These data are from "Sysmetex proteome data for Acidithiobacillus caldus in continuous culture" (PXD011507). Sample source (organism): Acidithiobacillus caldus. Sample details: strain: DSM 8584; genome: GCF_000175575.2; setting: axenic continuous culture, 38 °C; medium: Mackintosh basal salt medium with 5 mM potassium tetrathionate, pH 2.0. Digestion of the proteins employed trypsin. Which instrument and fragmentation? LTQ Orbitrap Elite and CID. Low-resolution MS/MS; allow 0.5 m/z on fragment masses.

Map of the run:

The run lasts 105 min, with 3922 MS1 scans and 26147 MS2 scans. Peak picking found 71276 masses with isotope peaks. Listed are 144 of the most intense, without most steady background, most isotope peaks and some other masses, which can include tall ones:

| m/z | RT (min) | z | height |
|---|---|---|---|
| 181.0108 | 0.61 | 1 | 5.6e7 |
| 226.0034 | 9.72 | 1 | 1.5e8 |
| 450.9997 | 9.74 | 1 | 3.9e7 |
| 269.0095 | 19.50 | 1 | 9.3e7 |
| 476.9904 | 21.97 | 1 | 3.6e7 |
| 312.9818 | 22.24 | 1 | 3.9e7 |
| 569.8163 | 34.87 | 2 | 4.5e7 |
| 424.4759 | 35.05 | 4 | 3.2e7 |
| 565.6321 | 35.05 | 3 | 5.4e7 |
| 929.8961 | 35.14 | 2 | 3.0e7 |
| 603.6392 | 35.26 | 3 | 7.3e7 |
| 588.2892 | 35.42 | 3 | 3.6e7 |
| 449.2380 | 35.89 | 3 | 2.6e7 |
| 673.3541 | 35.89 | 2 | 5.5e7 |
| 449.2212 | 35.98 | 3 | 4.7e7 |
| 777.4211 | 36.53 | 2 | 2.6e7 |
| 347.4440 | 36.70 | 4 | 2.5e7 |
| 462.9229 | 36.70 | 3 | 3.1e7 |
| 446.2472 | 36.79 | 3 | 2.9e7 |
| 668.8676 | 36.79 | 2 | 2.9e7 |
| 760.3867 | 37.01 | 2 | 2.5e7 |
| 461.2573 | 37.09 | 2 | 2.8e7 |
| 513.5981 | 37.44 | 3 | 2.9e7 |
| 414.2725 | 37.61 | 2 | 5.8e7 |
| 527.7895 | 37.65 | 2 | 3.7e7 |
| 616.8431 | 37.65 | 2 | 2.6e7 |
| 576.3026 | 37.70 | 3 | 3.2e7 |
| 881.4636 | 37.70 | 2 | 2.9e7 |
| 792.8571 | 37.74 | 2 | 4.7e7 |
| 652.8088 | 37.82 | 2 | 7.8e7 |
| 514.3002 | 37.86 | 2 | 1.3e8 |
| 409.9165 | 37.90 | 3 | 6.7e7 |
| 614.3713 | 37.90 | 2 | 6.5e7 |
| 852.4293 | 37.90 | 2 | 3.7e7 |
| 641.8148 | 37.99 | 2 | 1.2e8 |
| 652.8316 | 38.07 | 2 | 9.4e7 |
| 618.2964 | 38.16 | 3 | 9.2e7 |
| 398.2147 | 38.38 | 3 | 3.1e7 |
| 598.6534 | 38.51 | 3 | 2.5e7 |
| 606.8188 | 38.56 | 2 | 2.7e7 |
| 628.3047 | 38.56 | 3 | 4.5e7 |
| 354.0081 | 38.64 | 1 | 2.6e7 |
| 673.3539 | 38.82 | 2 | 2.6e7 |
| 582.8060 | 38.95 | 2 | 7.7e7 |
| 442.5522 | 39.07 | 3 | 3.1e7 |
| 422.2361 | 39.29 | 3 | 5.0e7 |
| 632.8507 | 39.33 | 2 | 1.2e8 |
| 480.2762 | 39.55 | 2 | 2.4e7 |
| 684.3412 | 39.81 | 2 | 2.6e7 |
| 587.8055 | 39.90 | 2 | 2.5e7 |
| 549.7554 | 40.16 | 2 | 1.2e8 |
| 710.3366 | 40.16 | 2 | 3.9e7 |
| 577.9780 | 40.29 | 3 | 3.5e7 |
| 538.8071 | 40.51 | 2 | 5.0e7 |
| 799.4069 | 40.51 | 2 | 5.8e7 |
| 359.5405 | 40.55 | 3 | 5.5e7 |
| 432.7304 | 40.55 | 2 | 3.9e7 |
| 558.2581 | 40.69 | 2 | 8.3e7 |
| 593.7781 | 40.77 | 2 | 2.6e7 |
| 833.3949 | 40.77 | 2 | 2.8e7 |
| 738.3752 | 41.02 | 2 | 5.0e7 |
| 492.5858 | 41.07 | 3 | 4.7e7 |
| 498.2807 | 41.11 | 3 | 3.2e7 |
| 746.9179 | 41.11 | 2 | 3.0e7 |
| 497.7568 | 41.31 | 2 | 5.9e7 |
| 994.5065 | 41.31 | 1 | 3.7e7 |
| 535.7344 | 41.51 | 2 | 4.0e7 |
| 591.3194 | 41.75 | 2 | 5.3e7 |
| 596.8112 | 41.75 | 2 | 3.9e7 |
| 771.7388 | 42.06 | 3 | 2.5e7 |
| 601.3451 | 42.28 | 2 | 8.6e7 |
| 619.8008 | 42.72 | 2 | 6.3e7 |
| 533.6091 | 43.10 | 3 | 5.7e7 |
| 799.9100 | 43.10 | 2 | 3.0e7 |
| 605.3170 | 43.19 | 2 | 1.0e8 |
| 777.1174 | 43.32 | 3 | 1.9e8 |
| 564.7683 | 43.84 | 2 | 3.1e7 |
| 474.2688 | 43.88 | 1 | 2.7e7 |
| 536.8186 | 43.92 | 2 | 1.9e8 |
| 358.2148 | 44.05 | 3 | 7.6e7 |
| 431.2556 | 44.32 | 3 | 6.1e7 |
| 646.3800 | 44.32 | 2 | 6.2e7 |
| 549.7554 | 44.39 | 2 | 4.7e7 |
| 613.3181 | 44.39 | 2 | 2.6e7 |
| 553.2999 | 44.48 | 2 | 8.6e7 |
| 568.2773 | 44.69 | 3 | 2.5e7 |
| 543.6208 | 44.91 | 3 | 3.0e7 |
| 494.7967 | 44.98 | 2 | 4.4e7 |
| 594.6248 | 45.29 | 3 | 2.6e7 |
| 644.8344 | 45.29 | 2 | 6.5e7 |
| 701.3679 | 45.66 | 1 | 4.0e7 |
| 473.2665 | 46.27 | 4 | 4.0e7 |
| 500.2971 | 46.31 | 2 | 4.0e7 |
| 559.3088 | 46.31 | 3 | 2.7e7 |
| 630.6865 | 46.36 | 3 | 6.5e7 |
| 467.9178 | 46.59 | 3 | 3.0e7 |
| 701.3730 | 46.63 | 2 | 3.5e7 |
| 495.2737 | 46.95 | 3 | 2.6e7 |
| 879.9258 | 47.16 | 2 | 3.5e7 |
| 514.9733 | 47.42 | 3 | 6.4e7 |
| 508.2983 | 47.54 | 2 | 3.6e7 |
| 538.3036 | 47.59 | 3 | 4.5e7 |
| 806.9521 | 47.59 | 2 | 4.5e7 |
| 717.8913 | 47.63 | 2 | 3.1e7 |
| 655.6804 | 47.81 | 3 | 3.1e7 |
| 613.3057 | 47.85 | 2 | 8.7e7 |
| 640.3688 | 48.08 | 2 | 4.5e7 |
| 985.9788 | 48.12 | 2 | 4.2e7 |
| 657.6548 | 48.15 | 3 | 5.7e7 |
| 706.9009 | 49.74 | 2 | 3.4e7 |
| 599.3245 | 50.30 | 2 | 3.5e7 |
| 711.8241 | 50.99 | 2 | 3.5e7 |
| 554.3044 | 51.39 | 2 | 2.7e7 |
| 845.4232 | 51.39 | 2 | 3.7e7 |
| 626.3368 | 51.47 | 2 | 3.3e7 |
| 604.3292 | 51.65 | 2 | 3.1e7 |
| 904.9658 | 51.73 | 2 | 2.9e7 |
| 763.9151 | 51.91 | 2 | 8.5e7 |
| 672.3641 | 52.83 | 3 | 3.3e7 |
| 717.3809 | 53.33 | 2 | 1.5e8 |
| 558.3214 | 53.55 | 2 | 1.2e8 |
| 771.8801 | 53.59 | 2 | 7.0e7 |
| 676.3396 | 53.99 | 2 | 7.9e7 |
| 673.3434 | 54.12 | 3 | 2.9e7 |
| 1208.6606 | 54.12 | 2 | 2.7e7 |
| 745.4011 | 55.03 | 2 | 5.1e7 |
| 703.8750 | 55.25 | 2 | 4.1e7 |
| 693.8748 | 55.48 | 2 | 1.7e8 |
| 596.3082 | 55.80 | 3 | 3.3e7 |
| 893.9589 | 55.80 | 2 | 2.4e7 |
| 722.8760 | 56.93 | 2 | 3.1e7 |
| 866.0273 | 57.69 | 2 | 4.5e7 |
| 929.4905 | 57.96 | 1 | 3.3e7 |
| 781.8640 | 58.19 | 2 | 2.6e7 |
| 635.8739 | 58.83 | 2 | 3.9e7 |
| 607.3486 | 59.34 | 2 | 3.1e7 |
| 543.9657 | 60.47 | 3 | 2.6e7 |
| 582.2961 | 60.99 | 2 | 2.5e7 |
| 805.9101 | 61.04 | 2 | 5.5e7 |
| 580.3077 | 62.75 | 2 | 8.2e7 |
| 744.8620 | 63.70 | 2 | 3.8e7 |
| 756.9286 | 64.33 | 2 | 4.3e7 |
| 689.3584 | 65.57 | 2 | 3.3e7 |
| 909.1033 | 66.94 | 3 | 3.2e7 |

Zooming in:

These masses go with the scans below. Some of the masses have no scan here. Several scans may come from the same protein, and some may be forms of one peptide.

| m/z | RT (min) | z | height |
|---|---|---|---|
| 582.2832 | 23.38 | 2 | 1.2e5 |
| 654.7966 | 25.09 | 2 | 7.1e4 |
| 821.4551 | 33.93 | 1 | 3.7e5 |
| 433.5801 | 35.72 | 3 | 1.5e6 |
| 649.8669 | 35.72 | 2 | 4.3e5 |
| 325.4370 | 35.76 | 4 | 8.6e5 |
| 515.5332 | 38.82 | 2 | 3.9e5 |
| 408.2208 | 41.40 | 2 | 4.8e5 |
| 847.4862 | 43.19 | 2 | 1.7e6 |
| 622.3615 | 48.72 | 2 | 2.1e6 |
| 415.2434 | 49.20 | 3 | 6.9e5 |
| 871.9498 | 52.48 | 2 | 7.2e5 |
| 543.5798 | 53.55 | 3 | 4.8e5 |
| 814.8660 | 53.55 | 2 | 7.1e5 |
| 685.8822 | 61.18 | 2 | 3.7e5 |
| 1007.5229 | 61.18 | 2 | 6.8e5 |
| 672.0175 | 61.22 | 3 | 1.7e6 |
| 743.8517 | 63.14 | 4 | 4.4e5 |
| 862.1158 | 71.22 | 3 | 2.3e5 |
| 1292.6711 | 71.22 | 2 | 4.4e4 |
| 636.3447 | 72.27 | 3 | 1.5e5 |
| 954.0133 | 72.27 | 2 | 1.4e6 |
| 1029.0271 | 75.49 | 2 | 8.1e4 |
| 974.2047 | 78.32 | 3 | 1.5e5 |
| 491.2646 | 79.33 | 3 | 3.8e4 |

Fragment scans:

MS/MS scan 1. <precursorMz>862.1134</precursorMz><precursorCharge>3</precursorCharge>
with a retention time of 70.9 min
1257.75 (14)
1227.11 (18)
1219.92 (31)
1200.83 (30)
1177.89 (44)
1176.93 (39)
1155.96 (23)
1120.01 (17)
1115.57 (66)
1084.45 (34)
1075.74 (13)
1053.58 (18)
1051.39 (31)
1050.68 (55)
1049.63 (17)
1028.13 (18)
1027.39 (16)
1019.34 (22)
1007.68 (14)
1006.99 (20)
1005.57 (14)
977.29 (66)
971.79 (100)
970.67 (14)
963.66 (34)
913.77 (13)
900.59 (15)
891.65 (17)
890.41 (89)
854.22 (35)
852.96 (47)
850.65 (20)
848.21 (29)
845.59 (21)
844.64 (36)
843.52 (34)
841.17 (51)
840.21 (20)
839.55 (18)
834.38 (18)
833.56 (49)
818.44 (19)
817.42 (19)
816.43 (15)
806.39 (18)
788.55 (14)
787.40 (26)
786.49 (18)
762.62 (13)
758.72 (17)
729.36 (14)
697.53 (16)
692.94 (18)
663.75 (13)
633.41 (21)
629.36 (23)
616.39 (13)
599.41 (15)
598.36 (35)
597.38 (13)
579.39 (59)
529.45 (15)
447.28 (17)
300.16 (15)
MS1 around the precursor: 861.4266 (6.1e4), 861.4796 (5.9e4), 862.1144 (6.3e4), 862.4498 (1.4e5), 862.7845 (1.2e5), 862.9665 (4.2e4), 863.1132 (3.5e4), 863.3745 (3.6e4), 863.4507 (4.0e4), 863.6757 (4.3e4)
Rank 1: ANGLESAYIRPLVFYGAEGMGLGAK
Chance of being right: 99%
What each peak is: 971.79 (y18(2+)), 890.41 (y10 or y17(2+)), 1115.57 (y21(2+)), 1050.68 (y20(2+)), 833.56 (y9), 1219.92 (b24(2+)), 848.21 (b15(2+)), 1155.96 (b22(2+)), 633.41 (y7), 1006.99 (y19(2+)), 692.94 (b13(2+)), 1053.58 (y11), 834.38 (y9+i), 806.39 (b8), 816.43 (y9-NH3), 762.62 (y8), 616.39 (y7-NH3), 1075.74 (b10)

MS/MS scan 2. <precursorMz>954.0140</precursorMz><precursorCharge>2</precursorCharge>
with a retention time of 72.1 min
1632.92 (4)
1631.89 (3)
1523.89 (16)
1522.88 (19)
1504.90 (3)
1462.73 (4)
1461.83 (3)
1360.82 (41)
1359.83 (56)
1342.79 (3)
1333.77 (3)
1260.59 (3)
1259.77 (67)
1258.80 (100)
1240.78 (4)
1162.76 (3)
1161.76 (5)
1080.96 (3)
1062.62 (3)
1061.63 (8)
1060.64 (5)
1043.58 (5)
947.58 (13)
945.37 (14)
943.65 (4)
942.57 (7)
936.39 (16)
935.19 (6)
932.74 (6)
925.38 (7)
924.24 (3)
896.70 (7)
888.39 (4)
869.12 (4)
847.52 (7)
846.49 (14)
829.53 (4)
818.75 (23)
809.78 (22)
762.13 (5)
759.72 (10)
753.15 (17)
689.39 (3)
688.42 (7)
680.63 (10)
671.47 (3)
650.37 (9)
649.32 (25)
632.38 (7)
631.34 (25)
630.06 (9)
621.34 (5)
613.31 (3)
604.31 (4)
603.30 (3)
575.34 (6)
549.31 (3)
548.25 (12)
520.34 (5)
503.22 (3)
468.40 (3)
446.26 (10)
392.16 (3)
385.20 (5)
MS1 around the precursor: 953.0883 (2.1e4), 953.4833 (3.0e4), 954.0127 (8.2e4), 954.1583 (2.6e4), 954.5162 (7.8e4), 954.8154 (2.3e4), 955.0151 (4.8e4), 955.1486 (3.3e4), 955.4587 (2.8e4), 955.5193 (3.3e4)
Rank 1: DGVLYTPTLTSALEGITR
Chance of being right: 99%
What each peak is: 1258.80 (y12), 1259.77 (y12+i), 1359.83 (y13), 1360.82 (y13+i), 631.34 (b6-H2O), 649.32 (b6), 818.75 (y15(2+)), 809.78 (y15-H2O(2+)), 1522.88 (y14), 753.15 (y14-H2O(2+)), 1523.89 (y14+i), 846.49 (y8), 945.37 (p-H2O(2+)), 947.58 (y9), 548.25 (b5), 680.63 (y13(2+)), 446.26 (y4), 630.06 (y12(2+)), 650.37 (b6+i), 1061.63 (b10), 688.42 (y6), 847.52 (b8), 942.57 (b9-H2O), 896.70 (y17(2+)), 575.34 (y5), 621.34 (a6), 1161.76 (y11), 762.13 (y14(2+)), 385.20 (b4), 520.34 (a5), 1060.64 (y10), 943.65 (b9-H2O+i), 1240.78 (y12-H2O), 1461.83 (b14), 1504.90 (y14-H2O), 689.39 (y6+i), 1162.76 (y11+i), 549.31 (b5+i), 1631.89 (b16), 1342.79 (y13-NH3), 1062.62 (b10+i)

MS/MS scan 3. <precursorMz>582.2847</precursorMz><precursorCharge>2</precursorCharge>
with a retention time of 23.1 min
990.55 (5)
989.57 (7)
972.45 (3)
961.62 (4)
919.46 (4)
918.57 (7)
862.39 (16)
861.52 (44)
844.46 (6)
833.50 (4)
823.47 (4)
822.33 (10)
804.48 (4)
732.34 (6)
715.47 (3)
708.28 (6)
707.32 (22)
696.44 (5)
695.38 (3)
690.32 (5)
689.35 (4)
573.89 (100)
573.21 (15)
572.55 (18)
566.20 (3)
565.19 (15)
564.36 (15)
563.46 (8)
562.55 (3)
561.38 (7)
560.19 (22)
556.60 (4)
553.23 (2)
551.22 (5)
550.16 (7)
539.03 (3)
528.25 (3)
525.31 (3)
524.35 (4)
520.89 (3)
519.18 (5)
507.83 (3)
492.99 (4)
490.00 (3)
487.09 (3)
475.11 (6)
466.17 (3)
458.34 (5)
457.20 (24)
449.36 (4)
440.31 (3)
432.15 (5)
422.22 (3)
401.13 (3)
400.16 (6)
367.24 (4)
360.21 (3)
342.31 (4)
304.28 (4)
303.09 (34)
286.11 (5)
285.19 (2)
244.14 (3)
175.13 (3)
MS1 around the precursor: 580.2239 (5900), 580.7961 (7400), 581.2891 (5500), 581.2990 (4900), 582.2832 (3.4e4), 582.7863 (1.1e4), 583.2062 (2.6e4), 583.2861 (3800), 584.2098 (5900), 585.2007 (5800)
Rank 1: NARDQFEQR
Chance of being right: 99%
What each peak is: 861.52 (b7), 303.09 (y2), 457.20 (b4), 707.32 (y5), 862.39 (b7+i), 573.21 (p-H2O(2+)), 822.33 (y6), 989.57 (b8), 732.34 (b6), 708.28 (y5+i), 286.11 (y2-NH3), 458.34 (b4+i), 432.15 (y3), 690.32 (y5-NH3), 990.55 (b8+i), 342.31 (b3), 823.47 (y6+i), 689.35 (y5-H2O), 972.45 (b8-NH3), 175.13 (y1), 285.19 (y2-H2O)

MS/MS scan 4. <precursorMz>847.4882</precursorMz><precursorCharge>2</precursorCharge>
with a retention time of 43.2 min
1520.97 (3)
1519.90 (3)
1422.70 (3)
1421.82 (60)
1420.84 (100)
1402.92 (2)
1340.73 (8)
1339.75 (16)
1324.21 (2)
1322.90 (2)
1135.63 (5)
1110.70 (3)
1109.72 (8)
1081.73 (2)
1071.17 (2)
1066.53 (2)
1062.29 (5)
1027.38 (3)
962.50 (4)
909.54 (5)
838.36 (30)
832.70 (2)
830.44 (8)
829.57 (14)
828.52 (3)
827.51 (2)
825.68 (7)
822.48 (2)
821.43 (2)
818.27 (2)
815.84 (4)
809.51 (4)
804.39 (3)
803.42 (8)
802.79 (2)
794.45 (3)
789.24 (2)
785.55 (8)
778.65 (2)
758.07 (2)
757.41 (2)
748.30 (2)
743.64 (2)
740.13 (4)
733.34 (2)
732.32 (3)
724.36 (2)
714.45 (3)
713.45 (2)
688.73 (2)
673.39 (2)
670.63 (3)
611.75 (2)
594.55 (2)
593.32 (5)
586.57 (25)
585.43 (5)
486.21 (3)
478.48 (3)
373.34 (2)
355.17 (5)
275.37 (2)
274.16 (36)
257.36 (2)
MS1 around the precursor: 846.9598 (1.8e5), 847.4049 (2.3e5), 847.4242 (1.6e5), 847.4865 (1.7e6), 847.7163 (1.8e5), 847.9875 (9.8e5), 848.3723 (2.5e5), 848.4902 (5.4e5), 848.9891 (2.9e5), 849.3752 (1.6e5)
Rank 1: VVRPVGATESIPVDVR
Chance of being right: 90%
What each peak is: 1420.84 (b14), 1421.82 (b14+i), 274.16 (y2), 838.36 (p-H2O(2+)), 1339.75 (y13), 785.55 (y7), 1340.73 (y13+i), 1109.72 (b11), 355.17 (b3), 909.54 (b9), 585.43 (y5), 1519.90 (b15), 670.63 (y13(2+)), 1520.97 (b15+i), 1110.70 (b11+i), 1081.73 (a11)

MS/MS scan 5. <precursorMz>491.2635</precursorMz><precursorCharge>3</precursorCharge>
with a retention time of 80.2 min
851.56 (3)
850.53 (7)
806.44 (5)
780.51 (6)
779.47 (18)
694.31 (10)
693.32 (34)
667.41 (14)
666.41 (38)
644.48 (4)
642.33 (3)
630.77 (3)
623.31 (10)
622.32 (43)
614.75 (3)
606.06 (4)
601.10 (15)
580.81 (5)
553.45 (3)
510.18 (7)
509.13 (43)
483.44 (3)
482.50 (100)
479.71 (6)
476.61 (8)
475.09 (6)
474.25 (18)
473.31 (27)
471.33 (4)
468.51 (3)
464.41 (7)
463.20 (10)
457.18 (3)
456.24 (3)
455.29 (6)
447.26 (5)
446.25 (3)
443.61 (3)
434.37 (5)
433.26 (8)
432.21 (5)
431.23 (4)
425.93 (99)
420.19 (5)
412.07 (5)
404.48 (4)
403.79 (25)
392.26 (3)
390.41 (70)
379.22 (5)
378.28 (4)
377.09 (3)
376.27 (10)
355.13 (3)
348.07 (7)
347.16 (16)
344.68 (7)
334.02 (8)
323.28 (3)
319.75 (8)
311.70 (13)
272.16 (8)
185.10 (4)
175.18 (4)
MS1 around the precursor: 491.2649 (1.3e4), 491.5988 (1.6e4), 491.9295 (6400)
Rank 1: no confident match

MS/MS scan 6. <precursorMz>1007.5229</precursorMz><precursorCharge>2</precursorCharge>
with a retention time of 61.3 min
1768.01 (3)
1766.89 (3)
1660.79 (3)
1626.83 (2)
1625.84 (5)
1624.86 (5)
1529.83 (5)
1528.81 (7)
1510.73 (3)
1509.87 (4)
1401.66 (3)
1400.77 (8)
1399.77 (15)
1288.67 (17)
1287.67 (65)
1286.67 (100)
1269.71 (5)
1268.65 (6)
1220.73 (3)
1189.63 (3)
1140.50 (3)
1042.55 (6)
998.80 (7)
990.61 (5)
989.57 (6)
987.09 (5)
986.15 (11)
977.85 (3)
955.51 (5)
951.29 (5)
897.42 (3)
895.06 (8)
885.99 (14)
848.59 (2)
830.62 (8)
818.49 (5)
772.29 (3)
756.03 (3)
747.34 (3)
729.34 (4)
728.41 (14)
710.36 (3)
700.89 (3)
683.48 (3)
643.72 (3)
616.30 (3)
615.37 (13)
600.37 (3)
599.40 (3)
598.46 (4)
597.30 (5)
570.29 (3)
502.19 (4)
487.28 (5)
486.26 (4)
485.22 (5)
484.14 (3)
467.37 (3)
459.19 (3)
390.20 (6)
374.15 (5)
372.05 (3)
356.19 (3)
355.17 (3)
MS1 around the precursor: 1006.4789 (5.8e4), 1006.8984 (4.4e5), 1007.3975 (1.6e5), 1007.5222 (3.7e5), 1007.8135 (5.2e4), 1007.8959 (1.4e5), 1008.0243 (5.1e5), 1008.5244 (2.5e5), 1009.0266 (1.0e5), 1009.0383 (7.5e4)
Rank 1: ILQMEIPFSHAEIDAATK
Chance of being right: 99%
What each peak is: 1286.67 (y12), 1287.67 (y12+i), 1399.77 (y13), 728.41 (b6), 615.37 (b5), 830.62 (y15(2+)), 1400.77 (y13+i), 1528.81 (y14), 1268.65 (y12-H2O), 390.20 (y4), 1624.86 (b14), 818.49 (y8), 1625.84 (b14+i), 597.30 (b5-H2O), 1529.83 (y14+i), 487.28 (y5-H2O), 1509.87 (b13), 747.34 (y7), 1768.01 (b16+i), 1189.63 (y11), 710.36 (b6-H2O), 1766.89 (b16), 355.17 (b3), 600.37 (y6-H2O), 616.30 (b5+i)

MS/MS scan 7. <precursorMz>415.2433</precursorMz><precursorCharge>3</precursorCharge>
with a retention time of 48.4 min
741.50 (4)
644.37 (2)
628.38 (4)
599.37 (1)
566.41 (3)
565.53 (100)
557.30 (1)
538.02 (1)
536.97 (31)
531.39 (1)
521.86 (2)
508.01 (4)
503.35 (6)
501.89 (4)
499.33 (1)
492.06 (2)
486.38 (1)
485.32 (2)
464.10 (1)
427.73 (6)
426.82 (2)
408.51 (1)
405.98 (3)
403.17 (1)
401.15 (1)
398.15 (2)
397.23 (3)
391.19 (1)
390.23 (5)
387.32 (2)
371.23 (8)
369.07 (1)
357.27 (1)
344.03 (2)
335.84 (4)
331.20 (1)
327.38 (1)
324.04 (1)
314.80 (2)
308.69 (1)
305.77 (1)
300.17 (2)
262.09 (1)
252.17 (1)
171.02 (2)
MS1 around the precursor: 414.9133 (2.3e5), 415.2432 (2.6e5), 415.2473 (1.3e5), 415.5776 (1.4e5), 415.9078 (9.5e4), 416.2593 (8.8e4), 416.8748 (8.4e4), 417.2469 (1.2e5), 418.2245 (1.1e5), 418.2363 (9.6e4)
Rank 1: RGEITALLQSR
Chance of being right: 99%
What each peak is: 371.23 (b7(2+)), 503.35 (y4), 427.73 (b8(2+)), 390.23 (y3), 628.38 (b6), 741.50 (b7), 391.19 (y3+i)

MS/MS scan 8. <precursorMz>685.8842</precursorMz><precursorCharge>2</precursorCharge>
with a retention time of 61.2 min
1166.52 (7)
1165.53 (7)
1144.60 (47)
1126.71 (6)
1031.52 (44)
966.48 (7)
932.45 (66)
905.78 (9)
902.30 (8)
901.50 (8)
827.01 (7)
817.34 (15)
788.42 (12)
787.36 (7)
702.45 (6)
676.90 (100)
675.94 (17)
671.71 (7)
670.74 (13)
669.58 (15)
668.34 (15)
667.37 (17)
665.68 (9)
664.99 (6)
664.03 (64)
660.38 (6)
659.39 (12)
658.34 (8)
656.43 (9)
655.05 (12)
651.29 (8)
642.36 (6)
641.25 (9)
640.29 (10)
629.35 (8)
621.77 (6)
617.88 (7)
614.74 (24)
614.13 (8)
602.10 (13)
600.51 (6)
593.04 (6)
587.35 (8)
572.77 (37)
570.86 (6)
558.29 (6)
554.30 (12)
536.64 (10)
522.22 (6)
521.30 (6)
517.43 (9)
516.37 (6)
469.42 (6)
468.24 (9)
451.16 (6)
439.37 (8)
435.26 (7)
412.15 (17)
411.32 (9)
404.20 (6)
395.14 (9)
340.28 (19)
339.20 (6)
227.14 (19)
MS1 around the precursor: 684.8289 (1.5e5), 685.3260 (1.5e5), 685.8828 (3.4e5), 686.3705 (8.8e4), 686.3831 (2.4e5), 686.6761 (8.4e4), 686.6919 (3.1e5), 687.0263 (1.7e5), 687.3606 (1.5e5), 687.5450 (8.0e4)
Rank 1: ILLVDDDADLLR
Chance of being right: 99%
What each peak is: 676.90 (p-H2O(2+)), 932.45 (y8), 1144.60 (y10), 1031.52 (y9), 572.77 (y10(2+)), 340.28 (b3), 227.14 (b2), 817.34 (y7), 554.30 (b5), 411.32 (a4), 629.35 (y11(2+)), 587.35 (y5), 439.37 (b4), 651.29 (b6-H2O), 1126.71 (y10-H2O), 516.37 (y4), 702.45 (y6)

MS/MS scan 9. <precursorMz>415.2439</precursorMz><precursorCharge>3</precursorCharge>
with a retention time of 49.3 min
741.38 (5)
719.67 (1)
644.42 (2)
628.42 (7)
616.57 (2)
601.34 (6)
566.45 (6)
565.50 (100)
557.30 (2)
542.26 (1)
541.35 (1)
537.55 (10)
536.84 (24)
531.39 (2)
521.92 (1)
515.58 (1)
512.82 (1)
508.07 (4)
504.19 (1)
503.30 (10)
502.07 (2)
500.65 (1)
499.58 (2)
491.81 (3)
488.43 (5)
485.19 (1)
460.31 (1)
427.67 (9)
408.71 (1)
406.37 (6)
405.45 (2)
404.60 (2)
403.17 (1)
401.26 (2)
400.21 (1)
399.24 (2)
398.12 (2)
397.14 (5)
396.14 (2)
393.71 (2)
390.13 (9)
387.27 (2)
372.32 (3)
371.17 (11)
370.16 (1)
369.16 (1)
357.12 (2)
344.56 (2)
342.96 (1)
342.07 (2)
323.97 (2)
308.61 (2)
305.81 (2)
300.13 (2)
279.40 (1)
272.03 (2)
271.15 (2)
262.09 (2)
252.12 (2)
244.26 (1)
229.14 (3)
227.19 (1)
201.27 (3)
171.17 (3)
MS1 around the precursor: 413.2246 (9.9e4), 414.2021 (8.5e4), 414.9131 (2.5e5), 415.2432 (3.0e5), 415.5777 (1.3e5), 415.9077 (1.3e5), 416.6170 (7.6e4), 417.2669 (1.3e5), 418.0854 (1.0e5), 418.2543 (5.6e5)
The same precursor as scan 7. Recurring here: that scan's b6, b7, b7(2+), b8(2+), y3 and y4.
Rank 1: RGEITALLQSR
Chance of being right: 99%
What each peak is: 371.17 (b7(2+)), 503.30 (y4), 427.67 (b8(2+)), 390.13 (y3), 628.42 (b6), 741.38 (b7), 491.81 (b9(2+)), 308.61 (y5(2+)), 557.30 (b5), 262.09 (y2), 504.19 (y4+i)

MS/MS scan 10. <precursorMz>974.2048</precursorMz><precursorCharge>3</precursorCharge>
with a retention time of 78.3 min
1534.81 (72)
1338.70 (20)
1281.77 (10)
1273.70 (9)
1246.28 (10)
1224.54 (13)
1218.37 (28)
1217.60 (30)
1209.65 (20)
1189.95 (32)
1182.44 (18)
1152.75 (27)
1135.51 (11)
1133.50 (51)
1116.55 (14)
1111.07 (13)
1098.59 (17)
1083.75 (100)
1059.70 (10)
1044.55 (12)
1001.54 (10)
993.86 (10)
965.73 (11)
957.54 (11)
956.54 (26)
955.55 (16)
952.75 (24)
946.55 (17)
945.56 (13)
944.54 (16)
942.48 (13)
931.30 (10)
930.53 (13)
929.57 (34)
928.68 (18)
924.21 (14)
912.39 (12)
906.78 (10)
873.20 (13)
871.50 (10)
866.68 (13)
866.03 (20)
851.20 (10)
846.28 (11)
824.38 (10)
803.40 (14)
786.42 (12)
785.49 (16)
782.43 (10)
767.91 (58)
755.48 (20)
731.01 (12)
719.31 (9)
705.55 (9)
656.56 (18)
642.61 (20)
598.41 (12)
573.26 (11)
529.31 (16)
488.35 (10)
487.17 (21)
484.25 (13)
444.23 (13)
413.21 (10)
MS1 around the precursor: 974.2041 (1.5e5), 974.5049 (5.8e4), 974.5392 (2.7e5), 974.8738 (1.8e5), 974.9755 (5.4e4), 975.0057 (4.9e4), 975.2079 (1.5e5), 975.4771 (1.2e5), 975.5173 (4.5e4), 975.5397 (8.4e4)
Rank 1: VAQMLLVPVLRPQWQVVEEFAPSQR
Chance of being right: 90%
What each peak is: 1083.75 (y18(2+)), 1133.50 (y19(2+)), 1189.95 (y20(2+)), 1217.60 (b21(2+)), 487.17 (y4), 755.48 (b7), 1182.44 (b20(2+)), 656.56 (b6), 946.55 (y8-NH3), 1044.55 (y9-H2O or b18(2+)), 1246.28 (y21(2+)), 413.21 (b4-NH3), 851.20 (y14(2+)), 705.55 (y6)

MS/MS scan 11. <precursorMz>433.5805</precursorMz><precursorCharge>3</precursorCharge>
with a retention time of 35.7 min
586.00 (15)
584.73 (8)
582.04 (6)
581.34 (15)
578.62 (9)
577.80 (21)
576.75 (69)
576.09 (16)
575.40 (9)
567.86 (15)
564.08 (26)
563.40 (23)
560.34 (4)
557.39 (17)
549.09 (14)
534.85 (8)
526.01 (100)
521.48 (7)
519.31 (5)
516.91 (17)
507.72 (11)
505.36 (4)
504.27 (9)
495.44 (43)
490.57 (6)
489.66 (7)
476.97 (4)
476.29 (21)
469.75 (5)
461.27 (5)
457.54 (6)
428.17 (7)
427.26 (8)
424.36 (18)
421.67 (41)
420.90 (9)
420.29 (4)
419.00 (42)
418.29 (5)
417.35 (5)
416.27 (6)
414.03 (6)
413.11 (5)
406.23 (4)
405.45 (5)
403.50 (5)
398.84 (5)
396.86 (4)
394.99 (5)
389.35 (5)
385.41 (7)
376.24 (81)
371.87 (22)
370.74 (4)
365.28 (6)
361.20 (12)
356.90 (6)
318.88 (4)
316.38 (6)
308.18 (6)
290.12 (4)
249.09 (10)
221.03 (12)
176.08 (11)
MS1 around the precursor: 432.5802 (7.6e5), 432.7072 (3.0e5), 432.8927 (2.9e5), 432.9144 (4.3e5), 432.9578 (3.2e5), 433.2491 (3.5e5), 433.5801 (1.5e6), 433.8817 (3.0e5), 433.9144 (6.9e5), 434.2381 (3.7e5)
Rank 1: FTVLRSPHVDK
Chance of being right: 99%
What each peak is: 526.01 (y9(2+)), 576.75 (b10(2+) or y10(2+)), 476.29 (y8(2+)), 221.03 (a2), 361.20 (y3), 249.09 (b2), 461.27 (b4)

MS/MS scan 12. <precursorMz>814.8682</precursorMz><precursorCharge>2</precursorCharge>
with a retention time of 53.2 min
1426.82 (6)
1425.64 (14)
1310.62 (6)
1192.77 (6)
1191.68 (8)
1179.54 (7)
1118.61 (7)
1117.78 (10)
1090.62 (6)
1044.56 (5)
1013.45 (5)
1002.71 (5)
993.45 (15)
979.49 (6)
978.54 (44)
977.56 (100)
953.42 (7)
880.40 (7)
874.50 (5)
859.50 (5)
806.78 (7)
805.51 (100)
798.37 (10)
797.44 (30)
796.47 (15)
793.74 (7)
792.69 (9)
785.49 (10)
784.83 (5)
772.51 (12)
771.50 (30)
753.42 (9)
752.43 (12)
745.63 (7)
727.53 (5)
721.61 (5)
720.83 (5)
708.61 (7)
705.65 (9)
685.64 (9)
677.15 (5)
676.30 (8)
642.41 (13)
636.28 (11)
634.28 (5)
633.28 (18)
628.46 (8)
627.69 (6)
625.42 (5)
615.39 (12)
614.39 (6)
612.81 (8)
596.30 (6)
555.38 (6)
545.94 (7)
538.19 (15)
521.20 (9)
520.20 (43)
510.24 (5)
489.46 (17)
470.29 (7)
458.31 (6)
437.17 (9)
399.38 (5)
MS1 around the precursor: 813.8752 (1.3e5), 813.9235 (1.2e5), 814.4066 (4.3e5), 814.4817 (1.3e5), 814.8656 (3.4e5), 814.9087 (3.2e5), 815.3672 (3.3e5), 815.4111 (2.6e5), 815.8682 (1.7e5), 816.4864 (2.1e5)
Rank 1: SMADRDGFIWMDGK
Chance of being right: 99%
What each peak is: 805.51 (p-H2O(2+)), 771.50 (y13(2+)), 993.45 (b9), 1425.64 (b12), 636.28 (y5), 612.81 (y10(2+)), 676.30 (b6), 880.40 (b8), 1179.54 (b10), 953.42 (y8), 1426.82 (b12+i), 1310.62 (b11)

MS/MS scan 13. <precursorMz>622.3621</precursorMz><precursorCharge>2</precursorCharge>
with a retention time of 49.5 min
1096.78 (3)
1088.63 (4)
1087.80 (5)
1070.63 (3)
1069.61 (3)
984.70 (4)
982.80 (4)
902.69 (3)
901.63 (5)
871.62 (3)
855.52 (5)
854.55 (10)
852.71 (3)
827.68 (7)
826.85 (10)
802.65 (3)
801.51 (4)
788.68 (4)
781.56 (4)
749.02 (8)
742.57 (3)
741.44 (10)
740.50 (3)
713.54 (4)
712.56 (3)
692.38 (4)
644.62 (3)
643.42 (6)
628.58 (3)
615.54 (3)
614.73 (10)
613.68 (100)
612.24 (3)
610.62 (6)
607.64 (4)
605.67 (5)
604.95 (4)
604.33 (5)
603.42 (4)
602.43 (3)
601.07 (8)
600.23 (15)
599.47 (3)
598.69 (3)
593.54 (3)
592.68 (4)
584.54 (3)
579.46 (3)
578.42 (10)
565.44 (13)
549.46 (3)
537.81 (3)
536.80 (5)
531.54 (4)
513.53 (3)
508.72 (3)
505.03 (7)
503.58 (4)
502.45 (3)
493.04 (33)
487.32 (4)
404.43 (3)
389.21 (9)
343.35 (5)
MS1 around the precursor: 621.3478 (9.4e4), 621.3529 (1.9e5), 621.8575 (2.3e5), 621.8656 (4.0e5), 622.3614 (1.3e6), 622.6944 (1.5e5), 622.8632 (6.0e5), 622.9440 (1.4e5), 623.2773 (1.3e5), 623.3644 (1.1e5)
Rank 1: RGEITALLQSR
Chance of being right: 99%
What each peak is: 613.68 (p-H2O(2+)), 854.55 (b8), 741.44 (b7), 855.52 (b8+i), 901.63 (y8), 1087.80 (y10), 343.35 (b3), 788.68 (y7), 1088.63 (y10+i), 742.57 (b7+i), 1070.63 (y10-NH3), 902.69 (y8+i)

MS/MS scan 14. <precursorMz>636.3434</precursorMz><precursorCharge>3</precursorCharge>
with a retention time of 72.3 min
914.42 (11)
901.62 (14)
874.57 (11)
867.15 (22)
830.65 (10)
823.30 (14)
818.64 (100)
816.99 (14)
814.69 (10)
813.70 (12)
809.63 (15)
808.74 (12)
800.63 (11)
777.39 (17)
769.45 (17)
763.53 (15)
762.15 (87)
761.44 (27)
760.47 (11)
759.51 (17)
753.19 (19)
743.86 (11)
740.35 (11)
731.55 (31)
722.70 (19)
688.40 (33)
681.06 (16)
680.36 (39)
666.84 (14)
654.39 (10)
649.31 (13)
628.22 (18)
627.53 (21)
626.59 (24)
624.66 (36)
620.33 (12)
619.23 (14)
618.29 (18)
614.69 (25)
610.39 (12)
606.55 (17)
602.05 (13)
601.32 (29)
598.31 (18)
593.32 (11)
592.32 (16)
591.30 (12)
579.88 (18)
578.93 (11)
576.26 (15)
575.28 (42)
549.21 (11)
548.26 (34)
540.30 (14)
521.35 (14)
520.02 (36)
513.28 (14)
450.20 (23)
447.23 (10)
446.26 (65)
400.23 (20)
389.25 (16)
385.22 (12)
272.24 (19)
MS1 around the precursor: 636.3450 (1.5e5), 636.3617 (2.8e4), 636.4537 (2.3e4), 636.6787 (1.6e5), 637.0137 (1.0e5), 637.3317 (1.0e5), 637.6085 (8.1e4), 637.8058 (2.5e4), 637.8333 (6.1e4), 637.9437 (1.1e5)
Same neutral mass as scan 2, in a different charge state and at about the same time. Shared peaks include scan 2's b5, b6, y4, y5, y6, y13(2+), y14(2+) and y15(2+).
Rank 1: DGVLYTPTLTSALEGITR
Chance of being right: 99%
What each peak is: 818.64 (y15(2+)), 762.15 (y14(2+)), 446.26 (y4), 575.28 (y5), 680.36 (y13(2+)), 548.26 (b5), 688.40 (y6), 731.55 (b14(2+)), 867.15 (b17(2+)), 759.51 (y7), 389.25 (y3), 576.26 (y5+i), 666.84 (b13(2+)), 649.31 (b6), 610.39 (b12(2+)), 385.22 (b4), 549.21 (b5+i), 760.47 (y7+i), 447.23 (y4+i)

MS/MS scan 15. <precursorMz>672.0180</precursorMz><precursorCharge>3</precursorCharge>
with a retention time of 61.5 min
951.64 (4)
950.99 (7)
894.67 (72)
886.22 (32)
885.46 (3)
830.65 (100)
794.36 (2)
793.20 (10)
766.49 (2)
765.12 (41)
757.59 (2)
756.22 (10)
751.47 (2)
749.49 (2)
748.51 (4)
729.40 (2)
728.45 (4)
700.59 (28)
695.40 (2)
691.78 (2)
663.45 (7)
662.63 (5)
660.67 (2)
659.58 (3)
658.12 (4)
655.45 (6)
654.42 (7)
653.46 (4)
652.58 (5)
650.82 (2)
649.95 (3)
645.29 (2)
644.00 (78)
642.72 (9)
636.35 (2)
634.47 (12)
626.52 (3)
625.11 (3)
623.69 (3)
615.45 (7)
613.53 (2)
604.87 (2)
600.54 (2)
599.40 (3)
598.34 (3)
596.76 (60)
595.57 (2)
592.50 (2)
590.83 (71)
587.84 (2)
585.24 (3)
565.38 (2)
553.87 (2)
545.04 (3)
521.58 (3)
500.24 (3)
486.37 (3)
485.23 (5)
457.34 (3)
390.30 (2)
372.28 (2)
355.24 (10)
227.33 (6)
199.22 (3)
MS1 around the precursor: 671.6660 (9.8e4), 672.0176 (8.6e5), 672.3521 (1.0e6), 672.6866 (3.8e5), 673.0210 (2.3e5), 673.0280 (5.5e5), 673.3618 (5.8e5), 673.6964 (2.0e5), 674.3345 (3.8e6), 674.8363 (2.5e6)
The same neutral mass as scan 6, at another charge and at about the same time. Recurring here: that scan's b3, b5, b6, y4 and y15(2+).
Rank 1: ILQMEIPFSHAEIDAATK
Chance of being right: 99%
What each peak is: 830.65 (y15(2+)), 644.00 (y12(2+)), 894.67 (y16(2+)), 596.76 (y16(3+)), 765.12 (y14(2+)), 700.59 (y13(2+)), 634.47 (b11(2+) or y17(3+)), 355.24 (b3), 615.45 (b5), 227.33 (b2), 728.45 (b6), 199.22 (a2), 595.57 (y11(2+)), 390.30 (y4)

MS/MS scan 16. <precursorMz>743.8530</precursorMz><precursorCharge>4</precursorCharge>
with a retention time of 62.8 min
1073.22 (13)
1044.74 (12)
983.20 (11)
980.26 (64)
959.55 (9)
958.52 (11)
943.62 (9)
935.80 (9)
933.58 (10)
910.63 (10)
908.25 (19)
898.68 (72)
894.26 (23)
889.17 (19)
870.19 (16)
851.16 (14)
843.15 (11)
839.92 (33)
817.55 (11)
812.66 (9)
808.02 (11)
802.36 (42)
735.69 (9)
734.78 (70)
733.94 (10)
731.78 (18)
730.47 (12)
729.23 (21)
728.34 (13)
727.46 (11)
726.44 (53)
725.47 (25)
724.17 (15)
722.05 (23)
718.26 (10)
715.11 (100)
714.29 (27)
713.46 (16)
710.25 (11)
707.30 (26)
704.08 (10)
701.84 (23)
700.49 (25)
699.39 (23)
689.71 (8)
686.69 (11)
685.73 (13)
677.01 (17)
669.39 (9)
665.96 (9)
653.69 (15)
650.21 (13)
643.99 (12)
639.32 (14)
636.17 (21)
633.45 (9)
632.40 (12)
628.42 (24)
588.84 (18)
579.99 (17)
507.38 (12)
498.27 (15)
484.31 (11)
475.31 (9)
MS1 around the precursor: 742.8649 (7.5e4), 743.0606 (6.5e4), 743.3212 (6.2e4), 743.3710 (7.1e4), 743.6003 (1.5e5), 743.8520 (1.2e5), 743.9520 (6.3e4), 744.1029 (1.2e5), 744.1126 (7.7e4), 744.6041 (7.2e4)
Rank 1: no peptide assigned

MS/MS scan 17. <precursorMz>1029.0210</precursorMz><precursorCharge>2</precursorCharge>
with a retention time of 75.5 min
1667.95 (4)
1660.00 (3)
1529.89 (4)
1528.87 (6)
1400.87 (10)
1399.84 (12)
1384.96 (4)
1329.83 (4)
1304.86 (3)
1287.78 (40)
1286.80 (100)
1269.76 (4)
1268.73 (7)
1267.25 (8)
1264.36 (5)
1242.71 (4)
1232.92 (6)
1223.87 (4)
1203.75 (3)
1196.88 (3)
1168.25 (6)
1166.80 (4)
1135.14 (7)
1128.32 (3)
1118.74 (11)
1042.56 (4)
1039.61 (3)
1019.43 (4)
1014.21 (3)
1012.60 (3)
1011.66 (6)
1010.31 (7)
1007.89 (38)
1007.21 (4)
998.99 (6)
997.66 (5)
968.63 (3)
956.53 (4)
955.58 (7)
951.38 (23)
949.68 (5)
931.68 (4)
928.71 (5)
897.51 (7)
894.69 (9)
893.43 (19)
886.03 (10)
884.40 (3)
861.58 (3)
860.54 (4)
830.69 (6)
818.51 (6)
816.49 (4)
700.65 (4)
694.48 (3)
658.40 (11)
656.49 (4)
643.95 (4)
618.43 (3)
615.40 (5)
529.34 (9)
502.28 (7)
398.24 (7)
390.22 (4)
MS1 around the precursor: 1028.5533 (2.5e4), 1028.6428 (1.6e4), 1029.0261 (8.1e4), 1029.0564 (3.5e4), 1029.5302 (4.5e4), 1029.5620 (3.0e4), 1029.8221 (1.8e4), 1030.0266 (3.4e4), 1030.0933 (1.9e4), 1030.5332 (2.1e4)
Against scan 15, this peptide measures about 43.00 Da heavier. Shared peaks include that scan's y4, y12(2+), y15(2+) and y16(2+). Shifted by that mass: that scan's b3 to 398.24, b5 to 658.40.
Rank 1: [Carbamyl]-ILQMEIPFSHAEIDAATK
Chance of being right: 85%
What each peak is: 1286.80 (y12), 1287.78 (y12+i), 951.38 (y17(2+)), 1399.84 (y13), 658.40 (b5), 1400.87 (y13+i), 894.69 (y16(2+)), 529.34 (b4), 1268.73 (y12-H2O), 398.24 (b3), 955.58 (y9), 1528.87 (y14), 830.69 (y15(2+)), 818.51 (y8), 997.66 (b8-H2O), 956.53 (y9+i), 643.95 (y12(2+)), 1042.56 (y10), 1667.95 (b14), 390.22 (y4), 1529.89 (y14+i), 1660.00 (y15), 618.43 (y6)

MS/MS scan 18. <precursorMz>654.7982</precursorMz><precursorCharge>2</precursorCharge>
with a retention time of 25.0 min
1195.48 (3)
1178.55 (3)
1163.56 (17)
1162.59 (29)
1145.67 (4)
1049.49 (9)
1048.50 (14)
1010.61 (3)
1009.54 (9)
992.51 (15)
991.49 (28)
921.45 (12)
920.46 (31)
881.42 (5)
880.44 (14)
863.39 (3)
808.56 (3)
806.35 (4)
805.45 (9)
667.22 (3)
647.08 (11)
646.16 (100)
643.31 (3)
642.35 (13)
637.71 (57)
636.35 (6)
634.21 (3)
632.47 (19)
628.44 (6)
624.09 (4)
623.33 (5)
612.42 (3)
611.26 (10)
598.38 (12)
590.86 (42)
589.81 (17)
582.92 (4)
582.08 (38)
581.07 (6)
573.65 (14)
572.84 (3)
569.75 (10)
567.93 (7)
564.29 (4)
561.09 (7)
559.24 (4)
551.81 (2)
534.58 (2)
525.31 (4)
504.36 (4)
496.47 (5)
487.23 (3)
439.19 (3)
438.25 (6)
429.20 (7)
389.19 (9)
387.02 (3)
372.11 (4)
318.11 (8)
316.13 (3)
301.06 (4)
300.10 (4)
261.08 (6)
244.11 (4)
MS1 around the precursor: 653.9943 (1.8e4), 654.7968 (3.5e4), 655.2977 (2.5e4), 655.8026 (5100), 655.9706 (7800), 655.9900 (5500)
Rank 1: IGEEGRYDAGNQ
Chance of being right: 99%
What each peak is: 646.16 (p-H2O(2+)), 582.08 (b11(2+)), 920.46 (b8), 1162.59 (b11), 991.49 (b9), 1163.56 (b11+i), 992.51 (b9+i), 880.44 (y8), 1048.50 (b10), 642.35 (b6), 921.45 (b8+i), 598.38 (y11(2+)), 569.75 (y10(2+)), 805.45 (b7), 389.19 (y4), 1049.49 (b10+i), 1009.54 (y9), 318.11 (y3), 429.20 (b4), 261.08 (y2), 881.42 (y8+i), 301.06 (y3-NH3), 244.11 (y2-NH3), 372.11 (y4-NH3), 504.36 (y5), 667.22 (y6), 487.23 (y5-NH3), 863.39 (y8-NH3), 1010.61 (y9+i), 643.31 (b6+i), 1195.48 (y11), 1178.55 (y11-NH3)

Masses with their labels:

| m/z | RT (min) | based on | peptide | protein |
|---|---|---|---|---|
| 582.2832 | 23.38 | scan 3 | NARDQFEQR | rpsJ |
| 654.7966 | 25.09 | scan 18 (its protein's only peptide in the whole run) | IGEEGRYDAGNQ | nuoC (rests on one peptide) |
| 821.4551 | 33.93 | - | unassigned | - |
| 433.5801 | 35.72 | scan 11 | FTVLRSPHVDK | rpsJ |
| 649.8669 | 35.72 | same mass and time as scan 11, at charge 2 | FTVLRSPHVDK | rpsJ |
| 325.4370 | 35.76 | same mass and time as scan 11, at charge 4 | FTVLRSPHVDK | rpsJ |
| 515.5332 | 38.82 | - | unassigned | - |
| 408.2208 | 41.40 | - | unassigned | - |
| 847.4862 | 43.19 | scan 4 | VVRPVGATESIPVDVR | Two-component system response regulator GlrR (A0A1E7YLU0) |
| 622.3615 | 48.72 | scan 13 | RGEITALLQSR | ilvE |
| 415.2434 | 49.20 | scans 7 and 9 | RGEITALLQSR | ilvE |
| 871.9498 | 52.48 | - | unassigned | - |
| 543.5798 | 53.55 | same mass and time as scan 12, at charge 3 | SMADRDGFIWMDGK | ilvE |
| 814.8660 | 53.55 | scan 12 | SMADRDGFIWMDGK | ilvE |
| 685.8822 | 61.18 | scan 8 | ILLVDDDADLLR | Two-component system response regulator GlrR (A0A1E7YLU0) |
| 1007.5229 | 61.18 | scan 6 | ILQMEIPFSHAEIDAATK | ilvE |
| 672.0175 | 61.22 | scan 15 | ILQMEIPFSHAEIDAATK | ilvE |
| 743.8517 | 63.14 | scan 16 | unassigned | - |
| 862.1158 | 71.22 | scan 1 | ANGLESAYIRPLVFYGAEGMGLGAK | ilvE |
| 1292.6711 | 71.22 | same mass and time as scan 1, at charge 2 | ANGLESAYIRPLVFYGAEGMGLGAK | ilvE |
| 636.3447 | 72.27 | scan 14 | DGVLYTPTLTSALEGITR | ilvE |
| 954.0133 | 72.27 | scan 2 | DGVLYTPTLTSALEGITR | ilvE |
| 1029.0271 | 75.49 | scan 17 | [Carbamyl]-ILQMEIPFSHAEIDAATK | ilvE |
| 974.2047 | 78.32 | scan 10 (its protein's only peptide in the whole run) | VAQMLLVPVLRPQWQVVEEFAPSQR | dUTP diphosphatase (A0A1E7YSC3) (rests on one peptide) |
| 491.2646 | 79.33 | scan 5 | unassigned | - |

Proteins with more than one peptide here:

- Scans 1, 2, 6, 7, 9, 12, 13, 14, 15 and 17: 5 peptides of Branched-chain-amino-acid aminotransferase (ilvE, A0A1E7YWG9). These scans cover residues 2-15, 68-85, 90-114, 205-222 and 277-287 of its 307 residues.
- Scans 3 and 11: 2 peptides of Small ribosomal subunit protein uS10 (rpsJ, A0A1E7YQP5). These scans cover residues 49-68 of its 102 residues.
- Scans 4 and 8: 2 peptides of Two-component system response regulator GlrR (BAE27_09775, A0A1E7YLU0). These scans cover residues 6-17 and 259-274 of its 451 residues.